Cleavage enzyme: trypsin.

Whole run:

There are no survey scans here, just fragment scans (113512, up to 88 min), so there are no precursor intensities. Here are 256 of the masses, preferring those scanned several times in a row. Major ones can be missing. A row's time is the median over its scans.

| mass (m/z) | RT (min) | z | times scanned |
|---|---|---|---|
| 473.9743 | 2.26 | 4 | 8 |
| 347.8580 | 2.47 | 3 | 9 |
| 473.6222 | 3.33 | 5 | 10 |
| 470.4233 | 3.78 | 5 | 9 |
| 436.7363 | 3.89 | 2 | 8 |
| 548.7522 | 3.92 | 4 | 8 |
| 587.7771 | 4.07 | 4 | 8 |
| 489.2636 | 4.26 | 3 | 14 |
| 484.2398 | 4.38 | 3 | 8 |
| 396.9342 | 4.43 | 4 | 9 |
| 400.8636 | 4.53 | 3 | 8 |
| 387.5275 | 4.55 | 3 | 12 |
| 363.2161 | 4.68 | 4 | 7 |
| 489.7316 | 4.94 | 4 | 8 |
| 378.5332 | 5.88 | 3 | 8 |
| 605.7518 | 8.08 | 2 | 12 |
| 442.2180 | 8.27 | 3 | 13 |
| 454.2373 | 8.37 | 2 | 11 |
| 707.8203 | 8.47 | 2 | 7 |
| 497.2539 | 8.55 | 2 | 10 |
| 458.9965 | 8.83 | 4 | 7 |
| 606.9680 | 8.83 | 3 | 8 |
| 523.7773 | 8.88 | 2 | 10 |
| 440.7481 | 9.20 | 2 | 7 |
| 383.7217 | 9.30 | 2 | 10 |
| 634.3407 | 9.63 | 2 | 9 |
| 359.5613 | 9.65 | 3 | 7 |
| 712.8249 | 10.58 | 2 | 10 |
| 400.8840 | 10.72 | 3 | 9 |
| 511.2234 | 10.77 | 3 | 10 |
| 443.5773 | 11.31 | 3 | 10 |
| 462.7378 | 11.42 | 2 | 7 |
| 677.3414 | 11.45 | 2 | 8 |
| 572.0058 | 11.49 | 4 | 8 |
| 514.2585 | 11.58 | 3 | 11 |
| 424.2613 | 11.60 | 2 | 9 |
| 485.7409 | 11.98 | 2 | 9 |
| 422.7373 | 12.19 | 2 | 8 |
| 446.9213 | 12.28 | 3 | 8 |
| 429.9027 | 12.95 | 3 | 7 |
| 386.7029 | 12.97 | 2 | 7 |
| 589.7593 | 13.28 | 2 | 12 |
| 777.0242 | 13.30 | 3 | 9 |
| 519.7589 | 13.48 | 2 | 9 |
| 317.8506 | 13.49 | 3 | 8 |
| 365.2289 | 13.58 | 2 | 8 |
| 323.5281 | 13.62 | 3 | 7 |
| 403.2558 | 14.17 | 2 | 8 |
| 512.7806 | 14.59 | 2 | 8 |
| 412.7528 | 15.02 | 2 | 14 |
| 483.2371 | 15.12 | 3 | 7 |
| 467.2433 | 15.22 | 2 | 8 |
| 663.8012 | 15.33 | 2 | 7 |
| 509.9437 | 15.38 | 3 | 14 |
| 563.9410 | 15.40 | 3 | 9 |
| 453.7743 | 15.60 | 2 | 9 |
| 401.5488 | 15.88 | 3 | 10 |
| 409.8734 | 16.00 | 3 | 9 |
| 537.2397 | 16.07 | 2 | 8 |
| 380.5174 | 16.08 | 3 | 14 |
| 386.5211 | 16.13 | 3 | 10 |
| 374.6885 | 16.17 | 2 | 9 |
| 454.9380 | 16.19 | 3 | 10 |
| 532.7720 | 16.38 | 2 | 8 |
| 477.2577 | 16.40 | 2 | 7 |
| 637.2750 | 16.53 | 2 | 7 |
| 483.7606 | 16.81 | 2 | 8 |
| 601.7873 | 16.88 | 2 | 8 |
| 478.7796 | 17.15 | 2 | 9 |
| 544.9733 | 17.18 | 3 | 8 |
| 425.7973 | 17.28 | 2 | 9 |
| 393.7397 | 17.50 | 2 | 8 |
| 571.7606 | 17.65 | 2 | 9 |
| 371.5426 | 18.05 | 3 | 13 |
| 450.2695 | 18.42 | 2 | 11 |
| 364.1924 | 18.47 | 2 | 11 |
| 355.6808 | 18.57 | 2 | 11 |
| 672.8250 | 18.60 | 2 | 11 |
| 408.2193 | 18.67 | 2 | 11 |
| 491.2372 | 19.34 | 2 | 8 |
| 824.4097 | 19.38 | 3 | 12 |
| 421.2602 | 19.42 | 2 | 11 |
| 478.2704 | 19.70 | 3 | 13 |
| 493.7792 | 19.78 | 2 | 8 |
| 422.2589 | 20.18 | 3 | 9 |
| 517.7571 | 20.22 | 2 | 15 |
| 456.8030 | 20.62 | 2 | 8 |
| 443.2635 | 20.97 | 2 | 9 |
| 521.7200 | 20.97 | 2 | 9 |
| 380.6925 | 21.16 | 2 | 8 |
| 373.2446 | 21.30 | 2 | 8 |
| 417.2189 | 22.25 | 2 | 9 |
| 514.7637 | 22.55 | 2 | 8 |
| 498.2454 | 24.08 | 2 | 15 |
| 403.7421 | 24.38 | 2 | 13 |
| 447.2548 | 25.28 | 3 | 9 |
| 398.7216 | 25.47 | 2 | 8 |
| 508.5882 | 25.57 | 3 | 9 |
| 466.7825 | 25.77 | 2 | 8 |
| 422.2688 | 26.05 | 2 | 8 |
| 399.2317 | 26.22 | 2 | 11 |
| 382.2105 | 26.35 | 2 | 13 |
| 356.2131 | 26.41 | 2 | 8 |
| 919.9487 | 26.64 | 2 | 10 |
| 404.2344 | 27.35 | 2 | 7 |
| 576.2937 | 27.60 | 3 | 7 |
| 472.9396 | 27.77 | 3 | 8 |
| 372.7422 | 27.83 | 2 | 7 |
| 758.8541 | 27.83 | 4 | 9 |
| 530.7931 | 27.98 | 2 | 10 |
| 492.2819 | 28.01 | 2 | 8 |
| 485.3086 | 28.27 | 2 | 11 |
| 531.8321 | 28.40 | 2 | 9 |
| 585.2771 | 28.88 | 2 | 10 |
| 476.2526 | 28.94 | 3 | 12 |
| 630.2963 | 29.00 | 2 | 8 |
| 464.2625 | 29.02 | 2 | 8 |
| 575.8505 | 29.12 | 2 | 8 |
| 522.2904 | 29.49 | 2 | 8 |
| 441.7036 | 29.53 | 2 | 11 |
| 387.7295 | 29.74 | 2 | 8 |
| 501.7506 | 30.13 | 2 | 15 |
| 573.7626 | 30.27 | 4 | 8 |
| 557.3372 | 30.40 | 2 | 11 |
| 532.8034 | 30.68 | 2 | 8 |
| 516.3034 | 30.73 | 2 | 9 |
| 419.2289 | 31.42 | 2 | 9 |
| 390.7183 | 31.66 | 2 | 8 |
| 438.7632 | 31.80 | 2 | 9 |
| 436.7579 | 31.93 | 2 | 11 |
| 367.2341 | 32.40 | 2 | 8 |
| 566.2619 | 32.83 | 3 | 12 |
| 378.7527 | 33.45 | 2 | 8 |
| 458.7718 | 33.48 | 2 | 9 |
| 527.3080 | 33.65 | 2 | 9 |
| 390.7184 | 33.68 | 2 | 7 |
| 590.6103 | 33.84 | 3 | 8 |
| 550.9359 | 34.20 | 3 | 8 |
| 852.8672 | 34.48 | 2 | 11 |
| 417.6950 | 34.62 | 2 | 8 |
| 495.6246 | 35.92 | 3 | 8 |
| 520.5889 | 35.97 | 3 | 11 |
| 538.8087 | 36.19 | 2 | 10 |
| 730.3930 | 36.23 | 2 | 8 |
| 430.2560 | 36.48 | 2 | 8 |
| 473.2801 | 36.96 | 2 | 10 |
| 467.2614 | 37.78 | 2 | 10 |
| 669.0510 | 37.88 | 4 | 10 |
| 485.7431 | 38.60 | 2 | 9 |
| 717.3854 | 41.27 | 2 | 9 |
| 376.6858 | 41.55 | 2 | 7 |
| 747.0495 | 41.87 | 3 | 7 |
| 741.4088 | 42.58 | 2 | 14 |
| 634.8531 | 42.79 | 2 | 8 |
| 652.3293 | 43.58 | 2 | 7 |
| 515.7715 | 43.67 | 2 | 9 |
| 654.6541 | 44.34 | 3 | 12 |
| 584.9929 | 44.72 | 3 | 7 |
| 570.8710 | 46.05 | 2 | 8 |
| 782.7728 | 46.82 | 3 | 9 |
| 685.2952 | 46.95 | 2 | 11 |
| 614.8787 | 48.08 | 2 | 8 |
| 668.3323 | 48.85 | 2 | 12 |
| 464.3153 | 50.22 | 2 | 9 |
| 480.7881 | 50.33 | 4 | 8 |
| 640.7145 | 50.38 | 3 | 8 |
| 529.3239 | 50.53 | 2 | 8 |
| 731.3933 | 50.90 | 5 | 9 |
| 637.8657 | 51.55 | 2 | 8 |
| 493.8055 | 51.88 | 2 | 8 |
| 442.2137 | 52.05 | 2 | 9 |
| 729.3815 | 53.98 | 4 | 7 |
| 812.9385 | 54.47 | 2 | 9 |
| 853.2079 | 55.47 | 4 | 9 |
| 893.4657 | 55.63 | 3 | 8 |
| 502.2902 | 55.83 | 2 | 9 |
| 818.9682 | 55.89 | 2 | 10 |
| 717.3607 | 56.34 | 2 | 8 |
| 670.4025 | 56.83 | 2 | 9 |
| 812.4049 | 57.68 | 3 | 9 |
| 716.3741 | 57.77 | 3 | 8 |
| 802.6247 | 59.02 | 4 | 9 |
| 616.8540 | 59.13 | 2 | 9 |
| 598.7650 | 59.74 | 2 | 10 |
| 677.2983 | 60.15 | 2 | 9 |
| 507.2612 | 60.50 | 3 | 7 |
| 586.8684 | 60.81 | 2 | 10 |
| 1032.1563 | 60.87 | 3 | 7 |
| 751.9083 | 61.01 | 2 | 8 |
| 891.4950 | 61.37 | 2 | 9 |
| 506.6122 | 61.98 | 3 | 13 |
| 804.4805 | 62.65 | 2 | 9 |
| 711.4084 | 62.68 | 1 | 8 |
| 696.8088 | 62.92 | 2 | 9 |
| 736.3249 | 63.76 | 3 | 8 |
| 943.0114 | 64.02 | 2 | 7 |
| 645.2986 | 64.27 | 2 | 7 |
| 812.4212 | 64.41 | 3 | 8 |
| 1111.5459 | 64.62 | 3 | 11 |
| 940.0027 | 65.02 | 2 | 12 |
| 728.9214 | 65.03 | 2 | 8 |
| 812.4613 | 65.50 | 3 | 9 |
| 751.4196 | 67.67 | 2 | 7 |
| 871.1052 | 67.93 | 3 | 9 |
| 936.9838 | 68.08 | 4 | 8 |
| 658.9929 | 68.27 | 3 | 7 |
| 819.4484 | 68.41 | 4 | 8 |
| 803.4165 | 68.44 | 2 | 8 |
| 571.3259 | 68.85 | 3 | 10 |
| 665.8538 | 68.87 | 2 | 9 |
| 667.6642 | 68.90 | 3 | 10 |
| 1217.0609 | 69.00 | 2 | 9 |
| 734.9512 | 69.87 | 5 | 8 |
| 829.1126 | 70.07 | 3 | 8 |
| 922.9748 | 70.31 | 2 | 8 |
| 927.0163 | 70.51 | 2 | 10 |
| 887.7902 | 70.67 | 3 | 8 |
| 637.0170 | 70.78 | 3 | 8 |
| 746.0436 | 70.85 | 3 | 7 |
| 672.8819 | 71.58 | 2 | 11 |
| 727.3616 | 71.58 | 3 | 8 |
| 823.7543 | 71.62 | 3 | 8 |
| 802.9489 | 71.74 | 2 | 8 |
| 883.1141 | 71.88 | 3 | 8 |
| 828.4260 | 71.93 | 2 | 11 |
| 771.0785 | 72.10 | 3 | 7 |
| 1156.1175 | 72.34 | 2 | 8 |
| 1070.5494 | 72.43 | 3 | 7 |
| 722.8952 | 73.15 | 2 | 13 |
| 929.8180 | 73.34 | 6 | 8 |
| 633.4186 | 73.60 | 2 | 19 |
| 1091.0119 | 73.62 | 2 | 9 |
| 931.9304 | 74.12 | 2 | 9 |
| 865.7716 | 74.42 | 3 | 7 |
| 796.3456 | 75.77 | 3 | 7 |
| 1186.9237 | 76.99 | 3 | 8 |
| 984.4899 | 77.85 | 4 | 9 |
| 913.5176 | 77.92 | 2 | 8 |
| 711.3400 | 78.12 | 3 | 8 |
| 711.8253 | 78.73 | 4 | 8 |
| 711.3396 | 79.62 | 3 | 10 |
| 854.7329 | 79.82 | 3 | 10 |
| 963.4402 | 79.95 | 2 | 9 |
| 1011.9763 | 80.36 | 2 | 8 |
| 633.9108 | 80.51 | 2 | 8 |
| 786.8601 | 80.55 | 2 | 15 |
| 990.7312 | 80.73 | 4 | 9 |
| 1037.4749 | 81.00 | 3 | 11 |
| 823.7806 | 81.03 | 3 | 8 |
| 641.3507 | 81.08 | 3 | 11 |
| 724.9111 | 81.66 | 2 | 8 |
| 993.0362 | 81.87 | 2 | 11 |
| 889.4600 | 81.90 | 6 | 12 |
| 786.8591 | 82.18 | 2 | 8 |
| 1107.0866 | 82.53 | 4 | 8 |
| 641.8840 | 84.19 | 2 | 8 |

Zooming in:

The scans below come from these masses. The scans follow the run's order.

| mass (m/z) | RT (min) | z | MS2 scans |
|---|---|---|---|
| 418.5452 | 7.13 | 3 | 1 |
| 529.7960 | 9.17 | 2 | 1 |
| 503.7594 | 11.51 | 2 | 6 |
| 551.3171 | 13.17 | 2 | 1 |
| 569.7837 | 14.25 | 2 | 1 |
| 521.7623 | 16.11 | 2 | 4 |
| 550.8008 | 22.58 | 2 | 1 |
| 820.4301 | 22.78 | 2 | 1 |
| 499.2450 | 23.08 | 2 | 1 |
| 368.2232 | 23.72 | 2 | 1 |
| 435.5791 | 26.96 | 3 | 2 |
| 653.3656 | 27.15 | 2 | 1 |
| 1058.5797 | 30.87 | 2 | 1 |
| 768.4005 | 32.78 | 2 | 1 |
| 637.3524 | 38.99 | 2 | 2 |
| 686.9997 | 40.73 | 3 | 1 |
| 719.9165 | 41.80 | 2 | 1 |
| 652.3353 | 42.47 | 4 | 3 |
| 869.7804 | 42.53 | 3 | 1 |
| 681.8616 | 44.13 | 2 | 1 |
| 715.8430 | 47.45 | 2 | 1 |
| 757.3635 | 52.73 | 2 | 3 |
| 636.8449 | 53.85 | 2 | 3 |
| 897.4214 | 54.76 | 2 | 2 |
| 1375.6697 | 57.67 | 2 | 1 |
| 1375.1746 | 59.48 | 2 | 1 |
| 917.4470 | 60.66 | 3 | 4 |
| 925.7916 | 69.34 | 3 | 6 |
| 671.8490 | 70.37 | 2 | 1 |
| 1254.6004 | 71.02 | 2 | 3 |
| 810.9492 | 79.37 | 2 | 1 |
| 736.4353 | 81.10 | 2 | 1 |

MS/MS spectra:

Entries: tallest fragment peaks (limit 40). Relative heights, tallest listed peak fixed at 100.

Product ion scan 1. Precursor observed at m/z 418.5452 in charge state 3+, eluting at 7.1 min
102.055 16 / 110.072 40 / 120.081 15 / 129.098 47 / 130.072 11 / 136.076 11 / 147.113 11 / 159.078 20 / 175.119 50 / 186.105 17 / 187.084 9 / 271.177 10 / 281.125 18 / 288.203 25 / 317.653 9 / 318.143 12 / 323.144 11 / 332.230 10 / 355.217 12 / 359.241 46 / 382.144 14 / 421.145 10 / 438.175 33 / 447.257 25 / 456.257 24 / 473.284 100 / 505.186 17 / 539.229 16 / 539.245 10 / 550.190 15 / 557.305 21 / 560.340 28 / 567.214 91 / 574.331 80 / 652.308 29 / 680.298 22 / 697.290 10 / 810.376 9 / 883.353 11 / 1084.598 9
Best match: ANHDEITNAIR
Est. probability: 99%
Matched peaks: 175.119 y1 +R; 288.203 y2 +I; 359.241 y3 +A; 473.284 y4 +N; 574.331 y5 +T; 323.144 b3 +ANH; 438.175 b4 +D; 567.214 b5 +E; 680.298 b6 +I; 271.177 y2-NH3; 456.257 y4-NH3; 557.305 y5-NH3; 421.145 b4-NH3; 550.190 b5-NH3; 652.308 a6; 102.055 imm E; 110.072 imm H

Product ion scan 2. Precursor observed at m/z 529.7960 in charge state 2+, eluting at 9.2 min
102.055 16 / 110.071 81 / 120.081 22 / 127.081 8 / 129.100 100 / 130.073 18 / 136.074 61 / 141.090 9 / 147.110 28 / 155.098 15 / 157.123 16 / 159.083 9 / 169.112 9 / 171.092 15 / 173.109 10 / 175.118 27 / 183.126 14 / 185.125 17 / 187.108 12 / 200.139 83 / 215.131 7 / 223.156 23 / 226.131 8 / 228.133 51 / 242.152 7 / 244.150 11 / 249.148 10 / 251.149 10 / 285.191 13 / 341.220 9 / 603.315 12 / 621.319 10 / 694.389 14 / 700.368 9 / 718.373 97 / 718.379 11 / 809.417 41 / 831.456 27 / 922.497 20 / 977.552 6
Best match: NIIPSSTGAAK
Est. probability: 80%
Matched peaks: 147.110 y1 +K; 621.319 y7; 718.373 y8 +P; 831.456 y9 +I; 228.133 b2 +NI; 341.220 b3 +I; 129.100 y1-H2O; 603.315 y7-H2O; 700.368 y8-H2O; 200.139 a2

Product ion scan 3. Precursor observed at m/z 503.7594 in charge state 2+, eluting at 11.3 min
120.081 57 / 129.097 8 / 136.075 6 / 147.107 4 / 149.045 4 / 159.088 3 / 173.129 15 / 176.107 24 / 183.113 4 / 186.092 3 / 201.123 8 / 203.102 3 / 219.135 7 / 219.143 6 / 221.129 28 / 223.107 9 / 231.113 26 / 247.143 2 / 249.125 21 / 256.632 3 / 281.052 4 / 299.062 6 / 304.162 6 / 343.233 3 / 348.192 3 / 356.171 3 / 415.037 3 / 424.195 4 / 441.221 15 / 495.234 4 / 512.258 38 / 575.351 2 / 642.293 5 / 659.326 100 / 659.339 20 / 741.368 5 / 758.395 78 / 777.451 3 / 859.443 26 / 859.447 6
Best match: FTVFAHER
Est. probability: 99%
Matched peaks: 304.162 y2 +ER; 441.221 y3 +H; 512.258 y4 +A; 256.632 y4++; 659.326 y5 +F; 758.395 y6 +V; 859.443 y7 +T; 249.125 b2 +FT; 348.192 b3 +V; 424.195 y3-NH3; 495.234 y4-NH3; 741.368 y6-NH3; 231.113 b2-H2O; 221.129 a2; 173.129 internal TV-CO; 183.113 internal TV-H2O; 201.123 internal TV; 247.143 internal VF; 356.171 internal FAH; 120.081 imm F

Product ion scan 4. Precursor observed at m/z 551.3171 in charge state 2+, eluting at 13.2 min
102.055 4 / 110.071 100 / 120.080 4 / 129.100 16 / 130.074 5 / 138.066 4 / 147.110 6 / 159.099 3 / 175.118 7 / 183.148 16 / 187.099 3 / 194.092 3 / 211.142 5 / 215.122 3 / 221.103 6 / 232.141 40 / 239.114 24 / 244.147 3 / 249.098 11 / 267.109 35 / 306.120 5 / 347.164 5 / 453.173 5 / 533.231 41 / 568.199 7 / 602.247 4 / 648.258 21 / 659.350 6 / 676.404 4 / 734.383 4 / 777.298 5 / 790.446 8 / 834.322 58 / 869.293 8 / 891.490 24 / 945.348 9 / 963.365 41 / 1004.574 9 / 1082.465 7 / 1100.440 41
Best match: PLTNSTITVR
Est. probability: 80%
Matched peaks: 175.118 y1 +R; 676.404 y6; 790.446 y7 +N; 891.490 y8 +T; 1004.574 y9 +L; 211.142 b2 +PL; 183.148 a2

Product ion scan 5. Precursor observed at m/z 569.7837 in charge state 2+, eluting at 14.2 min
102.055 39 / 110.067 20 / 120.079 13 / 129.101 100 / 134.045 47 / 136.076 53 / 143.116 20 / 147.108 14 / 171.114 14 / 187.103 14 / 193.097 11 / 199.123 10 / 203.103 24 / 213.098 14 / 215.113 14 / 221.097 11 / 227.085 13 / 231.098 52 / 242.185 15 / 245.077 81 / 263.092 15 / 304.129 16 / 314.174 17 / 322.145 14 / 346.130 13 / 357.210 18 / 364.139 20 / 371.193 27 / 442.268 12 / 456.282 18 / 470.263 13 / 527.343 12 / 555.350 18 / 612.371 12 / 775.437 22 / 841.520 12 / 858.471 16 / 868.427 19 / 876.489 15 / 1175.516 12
Best match: LKDVVGYTED
Est. probability: 99%
Matched peaks: 134.045 y1 +D; 263.092 y2 +E; 364.139 y3 +T; 242.185 b2 +LK; 357.210 b3 +D; 456.282 b4 +V; 555.350 b5 +V; 612.371 b6 +G; 775.437 b7 +Y; 876.489 b8 +T; 245.077 y2-H2O; 346.130 y3-H2O; 858.471 b8-H2O; 203.103 internal TE-CO; 231.098 internal TE; 314.174 internal DVV; 371.193 internal DVVG; 442.268 internal KDVV; 102.055 imm E; 136.076 imm Y

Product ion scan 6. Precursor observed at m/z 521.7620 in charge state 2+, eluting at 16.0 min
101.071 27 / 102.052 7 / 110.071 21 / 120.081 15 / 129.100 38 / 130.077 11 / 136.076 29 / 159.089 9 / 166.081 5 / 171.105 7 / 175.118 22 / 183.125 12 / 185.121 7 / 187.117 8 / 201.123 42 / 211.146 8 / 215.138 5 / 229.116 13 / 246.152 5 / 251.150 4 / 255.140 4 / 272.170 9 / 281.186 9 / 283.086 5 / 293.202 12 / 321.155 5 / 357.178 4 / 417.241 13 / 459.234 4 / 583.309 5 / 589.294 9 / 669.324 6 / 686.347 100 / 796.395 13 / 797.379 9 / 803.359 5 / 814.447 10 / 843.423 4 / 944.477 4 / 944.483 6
Best match: DLQPGDLER
Est. probability: 99%
Matched peaks: 175.118 y1 +R; 417.241 y3 +LE; 589.294 y5 +GD; 686.347 y6 +P; 229.116 b2 +DL; 357.178 b3 +Q; 669.324 y6-NH3; 796.395 y7-H2O; 797.379 y7-NH3; 201.123 a2; 101.071 imm Q

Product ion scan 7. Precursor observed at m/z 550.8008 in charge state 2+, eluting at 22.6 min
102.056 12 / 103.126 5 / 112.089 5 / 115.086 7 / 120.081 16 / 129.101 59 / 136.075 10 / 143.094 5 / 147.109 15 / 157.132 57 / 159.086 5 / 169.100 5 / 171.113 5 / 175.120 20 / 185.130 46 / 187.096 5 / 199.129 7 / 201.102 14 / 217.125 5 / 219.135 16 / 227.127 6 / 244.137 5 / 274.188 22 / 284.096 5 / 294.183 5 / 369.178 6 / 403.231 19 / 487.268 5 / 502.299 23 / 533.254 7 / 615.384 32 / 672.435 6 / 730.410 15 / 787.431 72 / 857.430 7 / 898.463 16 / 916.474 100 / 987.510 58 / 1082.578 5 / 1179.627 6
Best match: LAEGDLVEVR
Est. probability: 99%
Matched peaks: 175.120 y1 +R; 274.188 y2 +V; 403.231 y3 +E; 502.299 y4 +V; 615.384 y5 +L; 730.410 y6 +D; 787.431 y7 +G; 916.474 y8 +E; 987.510 y9 +A; 185.130 b2 +LA; 898.463 y8-H2O; 157.132 a2; 102.056 imm E

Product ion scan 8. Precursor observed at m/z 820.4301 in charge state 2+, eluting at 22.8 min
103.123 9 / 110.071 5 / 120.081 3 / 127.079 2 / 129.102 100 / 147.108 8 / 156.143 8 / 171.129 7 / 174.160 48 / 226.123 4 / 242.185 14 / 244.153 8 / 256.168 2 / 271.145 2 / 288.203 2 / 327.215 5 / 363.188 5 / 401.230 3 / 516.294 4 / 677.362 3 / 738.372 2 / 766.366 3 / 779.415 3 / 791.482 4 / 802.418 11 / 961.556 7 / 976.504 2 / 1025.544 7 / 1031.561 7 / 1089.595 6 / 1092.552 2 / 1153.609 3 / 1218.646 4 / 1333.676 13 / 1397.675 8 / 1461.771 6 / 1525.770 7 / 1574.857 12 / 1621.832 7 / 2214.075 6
Best match: LKDEQSM(+15.99)YNLIIR as its M+1 isotope
Est. probability: 90%
Matched peaks: 288.203 y2 +IR; 791.482 y6; 1025.544 y8 +SM(+15.99); 1153.609 y9 +Q; 1397.675 y11 +DE; 1525.770 y12 +K; 242.185 b2 +LK; 1218.646 y10-CH4SO; 1333.676 y11-CH4SO; 1461.771 y12-CH4SO

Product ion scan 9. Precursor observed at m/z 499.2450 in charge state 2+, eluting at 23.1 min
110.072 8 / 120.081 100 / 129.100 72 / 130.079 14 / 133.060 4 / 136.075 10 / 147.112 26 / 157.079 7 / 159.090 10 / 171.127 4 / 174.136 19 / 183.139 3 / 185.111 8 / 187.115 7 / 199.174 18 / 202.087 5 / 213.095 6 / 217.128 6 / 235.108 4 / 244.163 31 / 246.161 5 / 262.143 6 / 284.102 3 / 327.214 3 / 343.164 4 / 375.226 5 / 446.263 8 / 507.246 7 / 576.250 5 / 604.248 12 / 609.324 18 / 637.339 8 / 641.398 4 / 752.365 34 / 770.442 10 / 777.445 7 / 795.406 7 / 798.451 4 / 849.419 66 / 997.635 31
Best match: NSWYALDK as its M+1 isotope
Est. probability: 99%
Matched peaks: 147.112 y1 +K; 262.143 y2 +D; 375.226 y3 +L; 446.263 y4 +A; 609.324 y5 +Y; 795.406 y6 +W; 604.248 b5-H2O; 136.075 imm Y; 159.090 imm W

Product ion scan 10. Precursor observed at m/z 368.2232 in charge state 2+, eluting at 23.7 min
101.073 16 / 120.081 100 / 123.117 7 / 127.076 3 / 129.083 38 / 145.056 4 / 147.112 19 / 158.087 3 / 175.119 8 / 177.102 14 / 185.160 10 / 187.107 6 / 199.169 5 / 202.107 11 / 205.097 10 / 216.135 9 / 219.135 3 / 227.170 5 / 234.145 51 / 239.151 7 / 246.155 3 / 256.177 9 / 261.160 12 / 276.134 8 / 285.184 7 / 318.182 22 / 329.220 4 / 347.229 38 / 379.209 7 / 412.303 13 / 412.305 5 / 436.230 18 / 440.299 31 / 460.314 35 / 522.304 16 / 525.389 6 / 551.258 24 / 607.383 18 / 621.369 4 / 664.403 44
Best match: AGFLLSK
Est. probability: 99%
Matched peaks: 147.112 y1 +K; 234.145 y2 +S; 347.229 y3 +L; 460.314 y4 +L; 607.383 y5 +F; 664.403 y6 +G; 276.134 b3 +AGF; 216.135 y2-H2O; 329.220 y3-H2O; 177.102 internal GF-CO; 205.097 internal GF; 261.160 internal FL; 318.182 internal GFL; 120.081 imm F

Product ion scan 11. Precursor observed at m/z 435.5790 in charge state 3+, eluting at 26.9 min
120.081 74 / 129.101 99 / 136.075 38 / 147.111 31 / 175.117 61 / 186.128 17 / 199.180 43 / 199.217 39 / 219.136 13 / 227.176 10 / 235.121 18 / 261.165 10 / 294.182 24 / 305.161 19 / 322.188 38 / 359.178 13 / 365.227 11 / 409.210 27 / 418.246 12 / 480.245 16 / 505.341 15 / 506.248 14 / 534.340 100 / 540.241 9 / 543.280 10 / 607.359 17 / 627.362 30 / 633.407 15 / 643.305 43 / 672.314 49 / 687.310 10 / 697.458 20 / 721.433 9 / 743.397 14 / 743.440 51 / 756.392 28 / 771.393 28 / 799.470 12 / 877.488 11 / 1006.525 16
Best match: LGKEDEVVLFR
Est. probability: 99%
Matched peaks: 175.117 y1 +R; 322.188 y2 +F; 534.340 y4 +VL; 633.407 y5 +V; 877.488 y7 +DE; 1006.525 y8 +E; 543.280 b5; 672.314 b6 +E; 771.393 b7 +V; 305.161 y2-NH3; 418.246 y3-NH3; 743.397 a7; 120.081 imm F

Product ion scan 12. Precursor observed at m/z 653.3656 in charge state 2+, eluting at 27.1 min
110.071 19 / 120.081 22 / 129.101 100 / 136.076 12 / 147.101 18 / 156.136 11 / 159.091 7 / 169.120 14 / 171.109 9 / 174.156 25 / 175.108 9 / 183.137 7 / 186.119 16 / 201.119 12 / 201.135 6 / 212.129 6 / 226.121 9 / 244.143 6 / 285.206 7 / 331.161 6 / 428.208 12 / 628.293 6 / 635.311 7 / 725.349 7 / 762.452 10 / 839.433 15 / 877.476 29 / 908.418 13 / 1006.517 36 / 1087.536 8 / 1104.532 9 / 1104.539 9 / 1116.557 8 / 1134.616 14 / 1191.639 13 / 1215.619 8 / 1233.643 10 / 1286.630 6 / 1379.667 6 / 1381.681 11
Best match: LGKEDEVVLFR as its M+1 isotope
Est. probability: 99%
Matched peaks: 762.452 y6; 877.476 y7 +D; 1006.517 y8 +E; 1134.616 y9 +K; 1191.639 y10 +G; 120.081 imm F

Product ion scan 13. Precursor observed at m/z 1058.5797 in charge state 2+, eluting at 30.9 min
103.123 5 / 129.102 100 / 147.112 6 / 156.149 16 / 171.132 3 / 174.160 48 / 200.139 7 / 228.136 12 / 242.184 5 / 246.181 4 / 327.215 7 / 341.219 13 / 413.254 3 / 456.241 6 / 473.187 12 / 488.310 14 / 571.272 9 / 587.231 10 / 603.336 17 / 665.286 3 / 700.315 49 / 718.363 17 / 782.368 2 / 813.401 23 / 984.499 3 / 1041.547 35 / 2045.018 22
Best match: unknown

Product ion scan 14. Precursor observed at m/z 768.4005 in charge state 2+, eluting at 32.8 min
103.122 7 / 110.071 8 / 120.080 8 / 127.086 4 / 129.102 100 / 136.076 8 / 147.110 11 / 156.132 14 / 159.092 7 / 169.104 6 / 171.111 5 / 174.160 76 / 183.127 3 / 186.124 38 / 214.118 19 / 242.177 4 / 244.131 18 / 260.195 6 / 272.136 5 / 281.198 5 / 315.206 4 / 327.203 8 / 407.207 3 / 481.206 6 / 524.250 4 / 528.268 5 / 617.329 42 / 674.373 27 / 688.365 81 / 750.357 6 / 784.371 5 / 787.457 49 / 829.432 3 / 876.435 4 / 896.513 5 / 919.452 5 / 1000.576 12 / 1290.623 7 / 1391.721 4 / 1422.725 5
Best match: unassigned

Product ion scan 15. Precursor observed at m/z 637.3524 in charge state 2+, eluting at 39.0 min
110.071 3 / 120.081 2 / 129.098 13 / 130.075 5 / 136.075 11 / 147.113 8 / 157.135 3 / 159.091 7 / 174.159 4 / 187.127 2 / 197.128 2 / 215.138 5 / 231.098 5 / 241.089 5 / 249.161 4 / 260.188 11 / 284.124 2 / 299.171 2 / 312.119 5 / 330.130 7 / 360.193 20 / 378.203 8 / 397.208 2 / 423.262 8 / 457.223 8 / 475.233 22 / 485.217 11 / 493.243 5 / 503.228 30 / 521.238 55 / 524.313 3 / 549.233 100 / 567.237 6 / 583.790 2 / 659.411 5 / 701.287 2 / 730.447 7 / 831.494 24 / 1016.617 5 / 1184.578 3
Best match: EEAITAINALTK
Est. probability: 90%
Matched peaks: 147.113 y1 +K; 659.411 y6; 730.447 y7 +A; 831.494 y8 +T; 330.130 b3 +EEA; 312.119 b3-H2O; 231.098 a2

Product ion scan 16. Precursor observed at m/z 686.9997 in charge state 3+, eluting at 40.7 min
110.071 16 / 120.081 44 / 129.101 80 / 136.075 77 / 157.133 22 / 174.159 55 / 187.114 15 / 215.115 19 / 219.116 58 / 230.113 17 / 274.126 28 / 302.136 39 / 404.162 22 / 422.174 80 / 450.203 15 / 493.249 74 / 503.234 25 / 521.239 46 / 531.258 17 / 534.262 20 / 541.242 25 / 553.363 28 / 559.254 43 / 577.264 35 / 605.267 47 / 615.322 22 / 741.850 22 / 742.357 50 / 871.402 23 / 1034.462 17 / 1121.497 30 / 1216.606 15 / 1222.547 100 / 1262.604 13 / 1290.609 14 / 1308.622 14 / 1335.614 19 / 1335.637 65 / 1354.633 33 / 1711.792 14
Best match: LAYTQFITSYEHASGTNR
Est. probability: 99%
Matched peaks: 534.262 y5; 742.357 y7 +HA; 871.402 y8 +E; 1034.462 y9 +Y; 1121.497 y10 +S; 1222.547 y11 +T; 1335.637 y12 +I; 741.850 y13++ +F; 1711.792 y15 +TQ; 215.115 y4-H2O++; 157.133 a2; 110.071 imm H; 120.081 imm F; 136.075 imm Y

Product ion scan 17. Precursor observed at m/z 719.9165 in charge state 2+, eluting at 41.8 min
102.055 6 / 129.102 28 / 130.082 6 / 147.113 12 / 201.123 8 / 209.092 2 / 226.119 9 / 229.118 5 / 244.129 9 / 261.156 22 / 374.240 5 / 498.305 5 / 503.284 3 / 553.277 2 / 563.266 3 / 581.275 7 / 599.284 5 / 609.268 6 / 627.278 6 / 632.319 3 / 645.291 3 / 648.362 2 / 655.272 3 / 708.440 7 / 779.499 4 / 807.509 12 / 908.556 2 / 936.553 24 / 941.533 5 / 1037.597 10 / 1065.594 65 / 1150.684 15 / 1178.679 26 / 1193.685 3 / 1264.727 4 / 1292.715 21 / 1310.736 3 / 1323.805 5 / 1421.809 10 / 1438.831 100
Best match: DIIRPIVEEINK
Est. probability: 99%
Matched peaks: 147.113 y1 +K; 261.156 y2 +N; 374.240 y3 +I; 503.284 y4 +E; 632.319 y5 +E; 941.533 y8 +PIV; 1323.805 y11 +IIR; 229.118 b2 +DI; 498.305 b4 +IR; 708.440 b6 +PI; 807.509 b7 +V; 936.553 b8 +E; 1065.594 b9 +E; 1178.679 b10 +I; 1292.715 b11 +N; 129.102 y1-H2O; 244.129 y2-NH3; 1193.685 y10-NH3; 201.123 a2; 908.556 a8; 1037.597 a9; 1150.684 a10; 1264.727 a11; 1438.831 p; 102.055 imm E

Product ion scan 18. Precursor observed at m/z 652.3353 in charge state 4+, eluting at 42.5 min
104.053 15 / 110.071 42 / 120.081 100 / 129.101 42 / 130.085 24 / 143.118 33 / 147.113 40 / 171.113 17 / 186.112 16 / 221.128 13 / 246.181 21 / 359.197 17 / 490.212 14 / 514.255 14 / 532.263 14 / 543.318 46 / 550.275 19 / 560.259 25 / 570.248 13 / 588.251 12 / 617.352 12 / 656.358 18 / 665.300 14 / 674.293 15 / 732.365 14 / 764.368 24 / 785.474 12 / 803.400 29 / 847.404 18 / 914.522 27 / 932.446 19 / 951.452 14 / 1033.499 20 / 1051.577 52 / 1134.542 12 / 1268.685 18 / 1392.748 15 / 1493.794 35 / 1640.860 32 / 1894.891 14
Best match: VANAHGVDTTFTNNLHEELPSLVK
Est. probability: 90%
Matched peaks: 147.113 y1 +K; 246.181 y2 +V; 785.474 y7; 914.522 y8 +E; 1051.577 y9 +H; 1392.748 y12 +NNL; 1493.794 y13 +T; 1640.860 y14 +F; 171.113 b2 +VA; 550.275 b6; 764.368 b8 +VD; 129.101 y1-H2O; 130.085 y1-NH3; 532.263 b6-H2O; 847.404 b9-H2O; 143.118 a2; 110.071 imm H; 120.081 imm F
Further peaks fit a co-eluting peptide: MPFNPSFTTEADFHVSK, 3+, precursor 652.30. Ions: 490.212 b4; 674.293 b6; 732.365 y6; 803.400 y7; 932.446 y8; 1033.499 y9; 1134.542 y10

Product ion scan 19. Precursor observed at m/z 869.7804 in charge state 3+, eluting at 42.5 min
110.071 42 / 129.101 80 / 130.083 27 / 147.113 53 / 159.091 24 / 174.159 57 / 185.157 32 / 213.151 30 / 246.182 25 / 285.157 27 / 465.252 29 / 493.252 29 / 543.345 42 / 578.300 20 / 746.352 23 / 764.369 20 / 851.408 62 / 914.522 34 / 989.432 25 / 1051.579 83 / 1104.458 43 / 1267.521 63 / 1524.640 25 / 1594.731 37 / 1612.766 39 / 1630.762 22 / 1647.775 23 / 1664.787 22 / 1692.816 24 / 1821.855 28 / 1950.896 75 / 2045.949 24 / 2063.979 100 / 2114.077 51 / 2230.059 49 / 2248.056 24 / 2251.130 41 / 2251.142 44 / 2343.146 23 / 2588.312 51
Best match: VANAHGVDTTFTNNLHEELPSLVK as its M+1 isotope
Est. probability: 98%
Matched peaks: 147.113 y1 +K; 246.182 y2 +V; 543.345 y5 +PSL; 914.522 y8 +EEL; 1051.579 y9 +H; 2114.077 y19; 2251.130 y20 +H; 285.157 b3 +VAN; 493.252 b5 +AH; 764.369 b8 +GVD; 1692.816 b16; 1821.855 b17 +E; 1950.896 b18 +E; 2063.979 b19 +L; 2248.056 b21 +PS; 129.101 y1-H2O; 746.352 b8-H2O; 2045.949 b19-H2O; 2230.059 b21-H2O; 2343.146 b22-H2O; 110.071 imm H

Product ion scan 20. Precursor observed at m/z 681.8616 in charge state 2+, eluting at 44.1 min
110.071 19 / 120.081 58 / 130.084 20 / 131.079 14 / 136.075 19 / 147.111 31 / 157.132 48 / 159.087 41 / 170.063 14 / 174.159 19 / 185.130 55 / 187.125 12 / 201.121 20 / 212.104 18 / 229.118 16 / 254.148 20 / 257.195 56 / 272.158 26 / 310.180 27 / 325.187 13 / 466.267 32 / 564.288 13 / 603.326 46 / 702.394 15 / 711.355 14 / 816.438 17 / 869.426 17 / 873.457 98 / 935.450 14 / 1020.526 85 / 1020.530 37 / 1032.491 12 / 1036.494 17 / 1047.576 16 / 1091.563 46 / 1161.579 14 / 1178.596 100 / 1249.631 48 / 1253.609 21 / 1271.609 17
Best match: IASAFGNVHGVYK
Est. probability: 99%
Matched peaks: 147.111 y1 +K; 310.180 y2 +Y; 466.267 y4 +GV; 603.326 y5 +H; 702.394 y6 +V; 816.438 y7 +N; 873.457 y8 +G; 1020.526 y9 +F; 1091.563 y10 +A; 1178.596 y11 +S; 1249.631 y12 +A; 185.130 b2 +IA; 272.158 b3 +S; 1161.579 y11-NH3; 254.148 b3-H2O; 325.187 b4-H2O; 157.132 a2; 110.071 imm H; 120.081 imm F; 136.075 imm Y

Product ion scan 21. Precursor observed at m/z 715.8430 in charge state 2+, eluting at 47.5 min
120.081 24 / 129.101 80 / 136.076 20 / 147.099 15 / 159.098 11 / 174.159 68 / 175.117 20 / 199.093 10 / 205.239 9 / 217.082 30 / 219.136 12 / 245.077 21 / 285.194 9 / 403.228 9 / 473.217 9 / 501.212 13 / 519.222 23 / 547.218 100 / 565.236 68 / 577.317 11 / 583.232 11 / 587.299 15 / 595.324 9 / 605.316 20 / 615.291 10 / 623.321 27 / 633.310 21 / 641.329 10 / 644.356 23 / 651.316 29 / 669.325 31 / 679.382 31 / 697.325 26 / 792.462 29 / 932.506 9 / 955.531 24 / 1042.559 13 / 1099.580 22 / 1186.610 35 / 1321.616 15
Best match: DESGSYLLYIDR
Est. probability: 99%
Matched peaks: 175.117 y1 +R; 403.228 y3 +ID; 679.382 y5 +LY; 792.462 y6 +L; 955.531 y7 +Y; 1042.559 y8 +S; 1099.580 y9 +G; 1186.610 y10 +S; 245.077 b2 +DE; 217.082 a2; 136.076 imm Y

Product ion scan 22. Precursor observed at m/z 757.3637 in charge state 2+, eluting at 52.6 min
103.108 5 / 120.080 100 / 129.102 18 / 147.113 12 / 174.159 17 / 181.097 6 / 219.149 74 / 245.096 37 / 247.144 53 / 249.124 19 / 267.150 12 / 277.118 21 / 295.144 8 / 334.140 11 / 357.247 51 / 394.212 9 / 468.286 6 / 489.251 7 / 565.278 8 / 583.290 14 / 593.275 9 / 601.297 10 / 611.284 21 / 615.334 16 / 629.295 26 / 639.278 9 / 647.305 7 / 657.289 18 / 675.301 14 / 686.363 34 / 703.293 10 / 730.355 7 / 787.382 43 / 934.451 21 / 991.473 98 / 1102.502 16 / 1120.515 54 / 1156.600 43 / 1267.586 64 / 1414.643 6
Best match: VFFEGFGDEEPLK
Est. probability: 90%
Alternatives: VFFEGFGDEEPIK [10%]
Matched peaks for the first candidate: 147.113 y1 +K; 357.247 y3 +PL; 615.334 y5 +EE; 730.355 y6 +D; 787.382 y7 +G; 934.451 y8 +F; 991.473 y9 +G; 1120.515 y10 +E; 1267.586 y11 +F; 1414.643 y12 +F; 247.144 b2 +VF; 394.212 b3 +F; 129.102 y1-H2O; 468.286 y4-H2O; 1102.502 y10-H2O; 219.149 a2; 249.124 internal FE-CO; 267.150 internal FF-CO; 277.118 internal FE; 295.144 internal FF; 334.140 internal FEG; 120.080 imm F

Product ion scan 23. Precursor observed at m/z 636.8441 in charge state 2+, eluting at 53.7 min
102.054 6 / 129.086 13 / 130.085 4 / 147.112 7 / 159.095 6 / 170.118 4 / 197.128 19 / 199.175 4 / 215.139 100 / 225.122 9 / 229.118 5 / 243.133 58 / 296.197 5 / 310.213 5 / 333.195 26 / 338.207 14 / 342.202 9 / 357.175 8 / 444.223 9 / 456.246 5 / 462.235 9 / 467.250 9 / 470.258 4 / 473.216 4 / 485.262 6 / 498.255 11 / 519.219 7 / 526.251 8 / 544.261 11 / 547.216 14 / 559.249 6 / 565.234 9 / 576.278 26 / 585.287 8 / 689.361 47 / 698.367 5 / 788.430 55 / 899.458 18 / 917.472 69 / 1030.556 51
Best match: EIIEVLNEWK
Est. probability: 99%
Matched peaks: 147.112 y1 +K; 333.195 y2 +W; 462.235 y3 +E; 576.278 y4 +N; 689.361 y5 +L; 788.430 y6 +V; 917.472 y7 +E; 1030.556 y8 +I; 243.133 b2 +EI; 485.262 b4 +IE; 130.085 y1-NH3; 444.223 y3-H2O; 559.249 y4-NH3; 899.458 y7-H2O; 225.122 b2-H2O; 338.207 b3-H2O; 467.250 b4-H2O; 102.054 a1; 215.139 a2; 229.118 internal EV; 342.202 internal IEV; 357.175 internal LNE; 456.246 internal EVLN

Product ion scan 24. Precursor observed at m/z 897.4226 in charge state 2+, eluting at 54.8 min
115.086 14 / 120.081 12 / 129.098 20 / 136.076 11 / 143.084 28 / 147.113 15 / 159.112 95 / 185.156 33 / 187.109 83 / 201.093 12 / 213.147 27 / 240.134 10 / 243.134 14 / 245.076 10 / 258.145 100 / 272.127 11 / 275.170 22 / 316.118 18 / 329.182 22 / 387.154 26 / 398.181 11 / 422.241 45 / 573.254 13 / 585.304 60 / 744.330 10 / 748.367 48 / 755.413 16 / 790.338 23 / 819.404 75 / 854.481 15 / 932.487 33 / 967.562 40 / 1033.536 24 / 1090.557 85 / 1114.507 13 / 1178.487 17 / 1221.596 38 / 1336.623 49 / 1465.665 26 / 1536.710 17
Best match: SVAAEDMGTIAYYFQK
Est. probability: 99%
Matched peaks: 147.113 y1 +K; 275.170 y2 +Q; 422.241 y3 +F; 585.304 y4 +Y; 748.367 y5 +Y; 819.404 y6 +A; 932.487 y7 +I; 1033.536 y8 +T; 1090.557 y9 +G; 1221.596 y10 +M; 1336.623 y11 +D; 1465.665 y12 +E; 1536.710 y13 +A; 187.109 b2 +SV; 258.145 b3 +A; 329.182 b4 +A; 573.254 b6 +ED; 240.134 b3-H2O; 159.112 a2; 245.076 internal ED; 387.154 internal AAED; 120.081 imm F; 136.076 imm Y

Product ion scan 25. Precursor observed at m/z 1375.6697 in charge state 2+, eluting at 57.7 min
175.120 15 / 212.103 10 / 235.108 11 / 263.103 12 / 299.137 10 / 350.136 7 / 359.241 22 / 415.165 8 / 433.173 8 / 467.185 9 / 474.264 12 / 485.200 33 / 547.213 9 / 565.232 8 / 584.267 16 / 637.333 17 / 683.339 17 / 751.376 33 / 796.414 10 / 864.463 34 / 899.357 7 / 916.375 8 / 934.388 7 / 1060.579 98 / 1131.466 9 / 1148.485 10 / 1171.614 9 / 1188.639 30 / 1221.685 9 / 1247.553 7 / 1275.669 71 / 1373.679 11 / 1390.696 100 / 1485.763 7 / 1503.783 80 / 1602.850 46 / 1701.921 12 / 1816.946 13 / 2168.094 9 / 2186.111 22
Best match: DFSTNPNSADVVLN(+0.98)SQPVLNYDALR
Est. probability: 99%
Matched peaks: 175.120 y1 +R; 359.241 y3 +AL; 474.264 y4 +D; 637.333 y5 +Y; 751.376 y6 +N; 864.463 y7 +L; 1060.579 y9 +PV; 1188.639 y10 +Q; 1275.669 y11 +S; 1390.696 y12 +N(+0.98); 1503.783 y13 +L; 1602.850 y14 +V; 1701.921 y15 +V; 1816.946 y16 +D; 2186.111 y20; 263.103 b2 +DF; 350.136 b3 +S; 565.232 b5 +TN; 934.388 b9; 1148.485 b11 +DV; 1247.553 b12 +V; 1171.614 y10-NH3; 1373.679 y12-NH3; 1485.763 y13-H2O; 2168.094 y20-H2O; 433.173 b4-H2O; 547.213 b5-H2O; 916.375 b9-H2O; 1131.466 b11-NH3; 235.108 a2; 212.103 internal NP; 299.137 internal PNS; 485.200 internal PNSAD; 584.267 internal PNSADV

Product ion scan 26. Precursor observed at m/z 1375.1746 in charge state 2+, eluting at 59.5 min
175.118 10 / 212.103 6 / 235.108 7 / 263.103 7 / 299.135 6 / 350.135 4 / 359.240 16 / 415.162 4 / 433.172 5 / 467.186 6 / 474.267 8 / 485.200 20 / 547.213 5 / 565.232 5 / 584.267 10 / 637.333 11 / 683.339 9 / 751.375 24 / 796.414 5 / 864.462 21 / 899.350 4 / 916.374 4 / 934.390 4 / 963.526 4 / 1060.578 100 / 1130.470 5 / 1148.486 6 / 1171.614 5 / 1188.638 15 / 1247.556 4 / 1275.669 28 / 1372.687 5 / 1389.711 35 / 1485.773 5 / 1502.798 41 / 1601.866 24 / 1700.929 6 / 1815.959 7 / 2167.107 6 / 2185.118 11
Compared with scan 25, this peptide measures about 0.99 Da lighter. Recurring here: scan 25's y3, y4, y5, y6, y7, y9, y10 and y11. Moved by the same mass: scan 25's y12 to 1389.711, y13 to 1502.798, y14 to 1601.866, y15 to 1700.929, y16 to 1815.959.
Best match: DFSTNPNSADVVLNSQPVLNYDALR
Est. probability: 99%
Matched peaks: 175.118 y1 +R; 359.240 y3 +AL; 474.267 y4 +D; 637.333 y5 +Y; 751.375 y6 +N; 864.462 y7 +L; 963.526 y8 +V; 1060.578 y9 +P; 1188.638 y10 +Q; 1275.669 y11 +S; 1389.711 y12 +N; 1502.798 y13 +L; 1601.866 y14 +V; 1700.929 y15 +V; 1815.959 y16 +D; 2185.118 y20; 263.103 b2 +DF; 350.135 b3 +S; 934.390 b9; 1148.486 b11 +DV; 1247.556 b12 +V; 1171.614 y10-NH3; 1372.687 y12-NH3; 1485.773 y13-NH3; 2167.107 y20-H2O; 433.172 b4-H2O; 547.213 b5-H2O; 916.374 b9-H2O; 1130.470 b11-H2O; 235.108 a2; 212.103 internal NP; 299.135 internal PNS; 485.200 internal PNSAD; 584.267 internal PNSADV

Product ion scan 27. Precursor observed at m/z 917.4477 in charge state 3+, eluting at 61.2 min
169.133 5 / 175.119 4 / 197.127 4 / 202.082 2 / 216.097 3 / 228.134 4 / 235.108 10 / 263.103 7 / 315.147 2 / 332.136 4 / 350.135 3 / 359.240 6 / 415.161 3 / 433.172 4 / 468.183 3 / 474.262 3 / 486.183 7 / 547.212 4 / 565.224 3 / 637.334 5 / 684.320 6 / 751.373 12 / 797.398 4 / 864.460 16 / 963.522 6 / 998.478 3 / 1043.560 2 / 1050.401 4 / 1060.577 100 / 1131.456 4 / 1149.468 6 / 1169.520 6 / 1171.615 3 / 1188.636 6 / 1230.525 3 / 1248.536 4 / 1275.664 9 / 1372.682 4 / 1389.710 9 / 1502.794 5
Same neutral mass as scan 25, at another charge, but 4 min later. A modification may sit on another residue here, which would move the fragments between the two sites. Recurring here: that scan's y3, y4, y5, y6, y7, y9, y10 and y11.
Best match: DFSTNPN(+0.98)SADVVLNSQPVLNYDALR
Est. probability: 90%
Matched peaks: 175.119 y1 +R; 359.240 y3 +AL; 474.262 y4 +D; 637.334 y5 +Y; 751.373 y6 +N; 864.460 y7 +L; 963.522 y8 +V; 1060.577 y9 +P; 1188.636 y10 +Q; 1275.664 y11 +S; 1389.710 y12 +N; 1502.794 y13 +L; 263.103 b2 +DF; 350.135 b3 +S; 565.224 b5 +TN; 1050.401 b10; 1149.468 b11 +V; 1248.536 b12 +V; 1043.560 y9-NH3; 1171.615 y10-NH3; 1372.682 y12-NH3; 433.172 b4-H2O; 547.212 b5-H2O; 1131.456 b11-H2O; 1230.525 b12-H2O; 235.108 a2; 169.133 internal PV-CO; 197.127 internal PV; 202.082 internal NS; 216.097 internal TN; 228.134 internal LN; 486.183 internal PN(+0.98)SAD

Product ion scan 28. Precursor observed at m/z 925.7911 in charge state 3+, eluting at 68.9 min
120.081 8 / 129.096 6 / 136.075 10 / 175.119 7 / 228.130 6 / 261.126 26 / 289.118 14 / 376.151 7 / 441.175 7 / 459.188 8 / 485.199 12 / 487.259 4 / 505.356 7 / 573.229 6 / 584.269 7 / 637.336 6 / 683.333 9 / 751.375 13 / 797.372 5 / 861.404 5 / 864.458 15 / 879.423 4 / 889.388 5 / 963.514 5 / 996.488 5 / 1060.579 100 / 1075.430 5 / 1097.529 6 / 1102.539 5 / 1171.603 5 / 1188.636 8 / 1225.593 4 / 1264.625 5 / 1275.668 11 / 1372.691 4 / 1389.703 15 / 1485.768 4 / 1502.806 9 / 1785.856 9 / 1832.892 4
Against scan 26, the neutral mass is about 26.02 Da heavier. The peaks in common include scan 26's y5, y6, y7, y9, y10, y11, y12 and y13. Shifted by that mass: that scan's b2 to 289.118, b3 to 376.151.
Best match: (+26.02)-DFSTNPNSADVVLNSQPVLNYDALR
Est. probability: 85%
Matched peaks: 175.119 y1 +R; 637.336 y5; 751.375 y6 +N; 864.458 y7 +L; 1060.579 y9 +PV; 1188.636 y10 +Q; 1275.668 y11 +S; 1389.703 y12 +N; 1502.806 y13 +L; 289.118 b2 +(+26.02)-DF; 376.151 b3 +S; 1075.430 b10; 1171.603 y10-NH3; 1372.691 y12-NH3; 1485.768 y13-NH3; 459.188 b4-H2O; 573.229 b5-H2O; 261.126 a2; 485.199 internal PNSAD; 584.269 internal PNSADV; 120.081 imm F; 136.075 imm Y

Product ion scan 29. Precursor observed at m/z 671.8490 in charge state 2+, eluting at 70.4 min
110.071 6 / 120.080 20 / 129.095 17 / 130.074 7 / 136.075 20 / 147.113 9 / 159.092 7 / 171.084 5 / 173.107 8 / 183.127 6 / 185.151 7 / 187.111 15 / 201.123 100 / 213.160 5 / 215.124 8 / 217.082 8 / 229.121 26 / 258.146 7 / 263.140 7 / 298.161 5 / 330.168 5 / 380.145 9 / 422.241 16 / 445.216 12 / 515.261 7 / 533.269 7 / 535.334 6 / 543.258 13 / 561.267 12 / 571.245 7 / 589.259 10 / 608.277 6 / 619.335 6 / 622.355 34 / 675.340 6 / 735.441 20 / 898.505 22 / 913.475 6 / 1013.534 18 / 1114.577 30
Best match: DITDYISLFQK
Est. probability: 99%
Matched peaks: 147.113 y1 +K; 422.241 y3 +FQ; 622.355 y5 +SL; 735.441 y6 +I; 898.505 y7 +Y; 1013.534 y8 +D; 1114.577 y9 +T; 229.121 b2 +DI; 330.168 b3 +T; 258.146 y2-NH3; 201.123 a2; 217.082 internal TD; 380.145 internal TDY; 120.080 imm F; 136.075 imm Y

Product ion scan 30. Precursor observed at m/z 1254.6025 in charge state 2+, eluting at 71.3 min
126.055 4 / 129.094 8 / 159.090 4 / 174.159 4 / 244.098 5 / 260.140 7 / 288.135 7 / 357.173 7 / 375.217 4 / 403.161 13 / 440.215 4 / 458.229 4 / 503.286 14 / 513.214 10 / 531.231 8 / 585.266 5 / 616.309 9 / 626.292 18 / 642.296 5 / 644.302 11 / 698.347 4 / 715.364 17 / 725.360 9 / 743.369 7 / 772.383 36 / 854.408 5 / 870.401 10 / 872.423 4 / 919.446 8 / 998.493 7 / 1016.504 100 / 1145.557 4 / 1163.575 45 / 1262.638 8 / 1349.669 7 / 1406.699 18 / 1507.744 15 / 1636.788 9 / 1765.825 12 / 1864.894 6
Best match: TWDAGLVEETGSVFPFGPDGAEVK
Est. probability: 99%
Matched peaks: 503.286 y5; 715.364 y7 +PD; 772.383 y8 +G; 919.446 y9 +F; 1016.504 y10 +P; 1163.575 y11 +F; 1262.638 y12 +V; 1349.669 y13 +S; 1406.699 y14 +G; 1507.744 y15 +T; 1636.788 y16 +E; 1765.825 y17 +E; 1864.894 y18 +V; 288.135 b2 +TW; 403.161 b3 +D; 644.302 b6 +AGL; 743.369 b7 +V; 872.423 b8 +E; 998.493 y10-H2O; 1145.557 y11-H2O; 513.214 b5-H2O; 626.292 b6-H2O; 725.360 b7-H2O; 854.408 b8-H2O; 260.140 a2; 616.309 a6; 159.090 imm W

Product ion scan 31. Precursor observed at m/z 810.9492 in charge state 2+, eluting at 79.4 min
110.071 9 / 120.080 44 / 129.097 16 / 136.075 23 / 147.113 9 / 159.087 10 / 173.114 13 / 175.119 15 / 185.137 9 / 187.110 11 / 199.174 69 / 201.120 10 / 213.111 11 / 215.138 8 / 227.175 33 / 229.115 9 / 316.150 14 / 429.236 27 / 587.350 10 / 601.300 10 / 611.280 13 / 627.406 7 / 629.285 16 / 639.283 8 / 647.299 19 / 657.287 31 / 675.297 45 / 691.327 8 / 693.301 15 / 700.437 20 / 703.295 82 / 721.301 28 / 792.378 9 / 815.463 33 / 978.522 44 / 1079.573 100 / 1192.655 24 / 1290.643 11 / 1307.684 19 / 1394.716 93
Best match: LISDITYDIIEAVR
Est. probability: 99%
Matched peaks: 175.119 y1 +R; 587.350 y5; 700.437 y6 +I; 815.463 y7 +D; 978.522 y8 +Y; 1079.573 y9 +T; 1192.655 y10 +I; 1307.684 y11 +D; 1394.716 y12 +S; 227.175 b2 +LI; 429.236 b4 +SD; 1290.643 y11-NH3; 215.138 internal IT; 316.150 internal ISD; 136.075 imm Y

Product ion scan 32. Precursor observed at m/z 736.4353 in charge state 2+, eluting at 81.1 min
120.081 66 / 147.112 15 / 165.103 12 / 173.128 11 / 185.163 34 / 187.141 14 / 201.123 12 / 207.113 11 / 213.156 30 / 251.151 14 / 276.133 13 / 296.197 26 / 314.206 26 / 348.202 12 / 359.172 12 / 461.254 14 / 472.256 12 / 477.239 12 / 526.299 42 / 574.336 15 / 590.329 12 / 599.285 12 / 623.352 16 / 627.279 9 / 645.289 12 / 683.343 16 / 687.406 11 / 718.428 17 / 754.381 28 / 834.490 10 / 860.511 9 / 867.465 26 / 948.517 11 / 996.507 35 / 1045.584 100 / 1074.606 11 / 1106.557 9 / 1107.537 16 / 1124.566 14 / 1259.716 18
Best match: LVTLPNFIIGWAK
Est. probability: 99%
Matched peaks: 147.112 y1 +K; 461.254 y4 +GWA; 574.336 y5 +I; 687.406 y6 +I; 834.490 y7 +F; 948.517 y8 +N; 1045.584 y9 +P; 1259.716 y11 +TL; 213.156 b2 +LV; 314.206 b3 +T; 201.123 y2-NH3; 296.197 b3-H2O; 185.163 a2; 359.172 internal PNF; 472.256 internal LPNF; 120.081 imm F
Further peaks fit a co-eluting peptide: LSFQELAYEIMK, 2+, precursor 736.38. Ions: 683.343 y5; 754.381 y6; 867.465 y7; 996.507 y8; 1124.566 y9

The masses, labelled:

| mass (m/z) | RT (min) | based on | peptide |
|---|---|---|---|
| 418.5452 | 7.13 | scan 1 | ANHDEITNAIR |
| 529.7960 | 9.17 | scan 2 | NIIPSSTGAAK (uncertain) |
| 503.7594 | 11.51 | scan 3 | FTVFAHER |
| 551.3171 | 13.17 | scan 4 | PLTNSTITVR (uncertain) |
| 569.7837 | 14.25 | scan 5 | LKDVVGYTED |
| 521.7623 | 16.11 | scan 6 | DLQPGDLER |
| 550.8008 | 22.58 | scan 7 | LAEGDLVEVR |
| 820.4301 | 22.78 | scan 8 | LKDEQSM(+15.99)YNLIIR as its M+1 isotope |
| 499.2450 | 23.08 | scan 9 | NSWYALDK as its M+1 isotope |
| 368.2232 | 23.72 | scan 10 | AGFLLSK |
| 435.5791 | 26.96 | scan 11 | LGKEDEVVLFR |
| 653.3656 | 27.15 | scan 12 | LGKEDEVVLFR as its M+1 isotope |
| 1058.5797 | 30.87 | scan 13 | no label |
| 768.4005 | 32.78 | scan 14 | no label |
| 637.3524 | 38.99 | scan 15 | EEAITAINALTK |
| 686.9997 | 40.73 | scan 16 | LAYTQFITSYEHASGTNR |
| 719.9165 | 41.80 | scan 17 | DIIRPIVEEINK |
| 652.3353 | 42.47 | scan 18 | VANAHGVDTTFTNNLHEELPSLVK |
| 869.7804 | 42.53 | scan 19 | VANAHGVDTTFTNNLHEELPSLVK as its M+1 isotope |
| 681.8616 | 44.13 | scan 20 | IASAFGNVHGVYK |
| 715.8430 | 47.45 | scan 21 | DESGSYLLYIDR |
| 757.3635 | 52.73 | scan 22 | VFFEGFGDEEPLK |
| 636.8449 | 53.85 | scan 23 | EIIEVLNEWK |
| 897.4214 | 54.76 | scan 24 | SVAAEDMGTIAYYFQK |
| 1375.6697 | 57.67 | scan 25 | DFSTNPNSADVVLN(+0.98)SQPVLNYDALR |
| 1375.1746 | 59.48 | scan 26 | DFSTNPNSADVVLNSQPVLNYDALR |
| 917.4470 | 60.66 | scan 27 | DFSTNPN(+0.98)SADVVLNSQPVLNYDALR |
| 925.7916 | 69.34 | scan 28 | (+26.02)-DFSTNPNSADVVLNSQPVLNYDALR |
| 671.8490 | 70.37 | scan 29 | DITDYISLFQK |
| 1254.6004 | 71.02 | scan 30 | TWDAGLVEETGSVFPFGPDGAEVK |
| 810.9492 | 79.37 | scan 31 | LISDITYDIIEAVR |
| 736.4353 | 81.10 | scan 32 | LVTLPNFIIGWAK |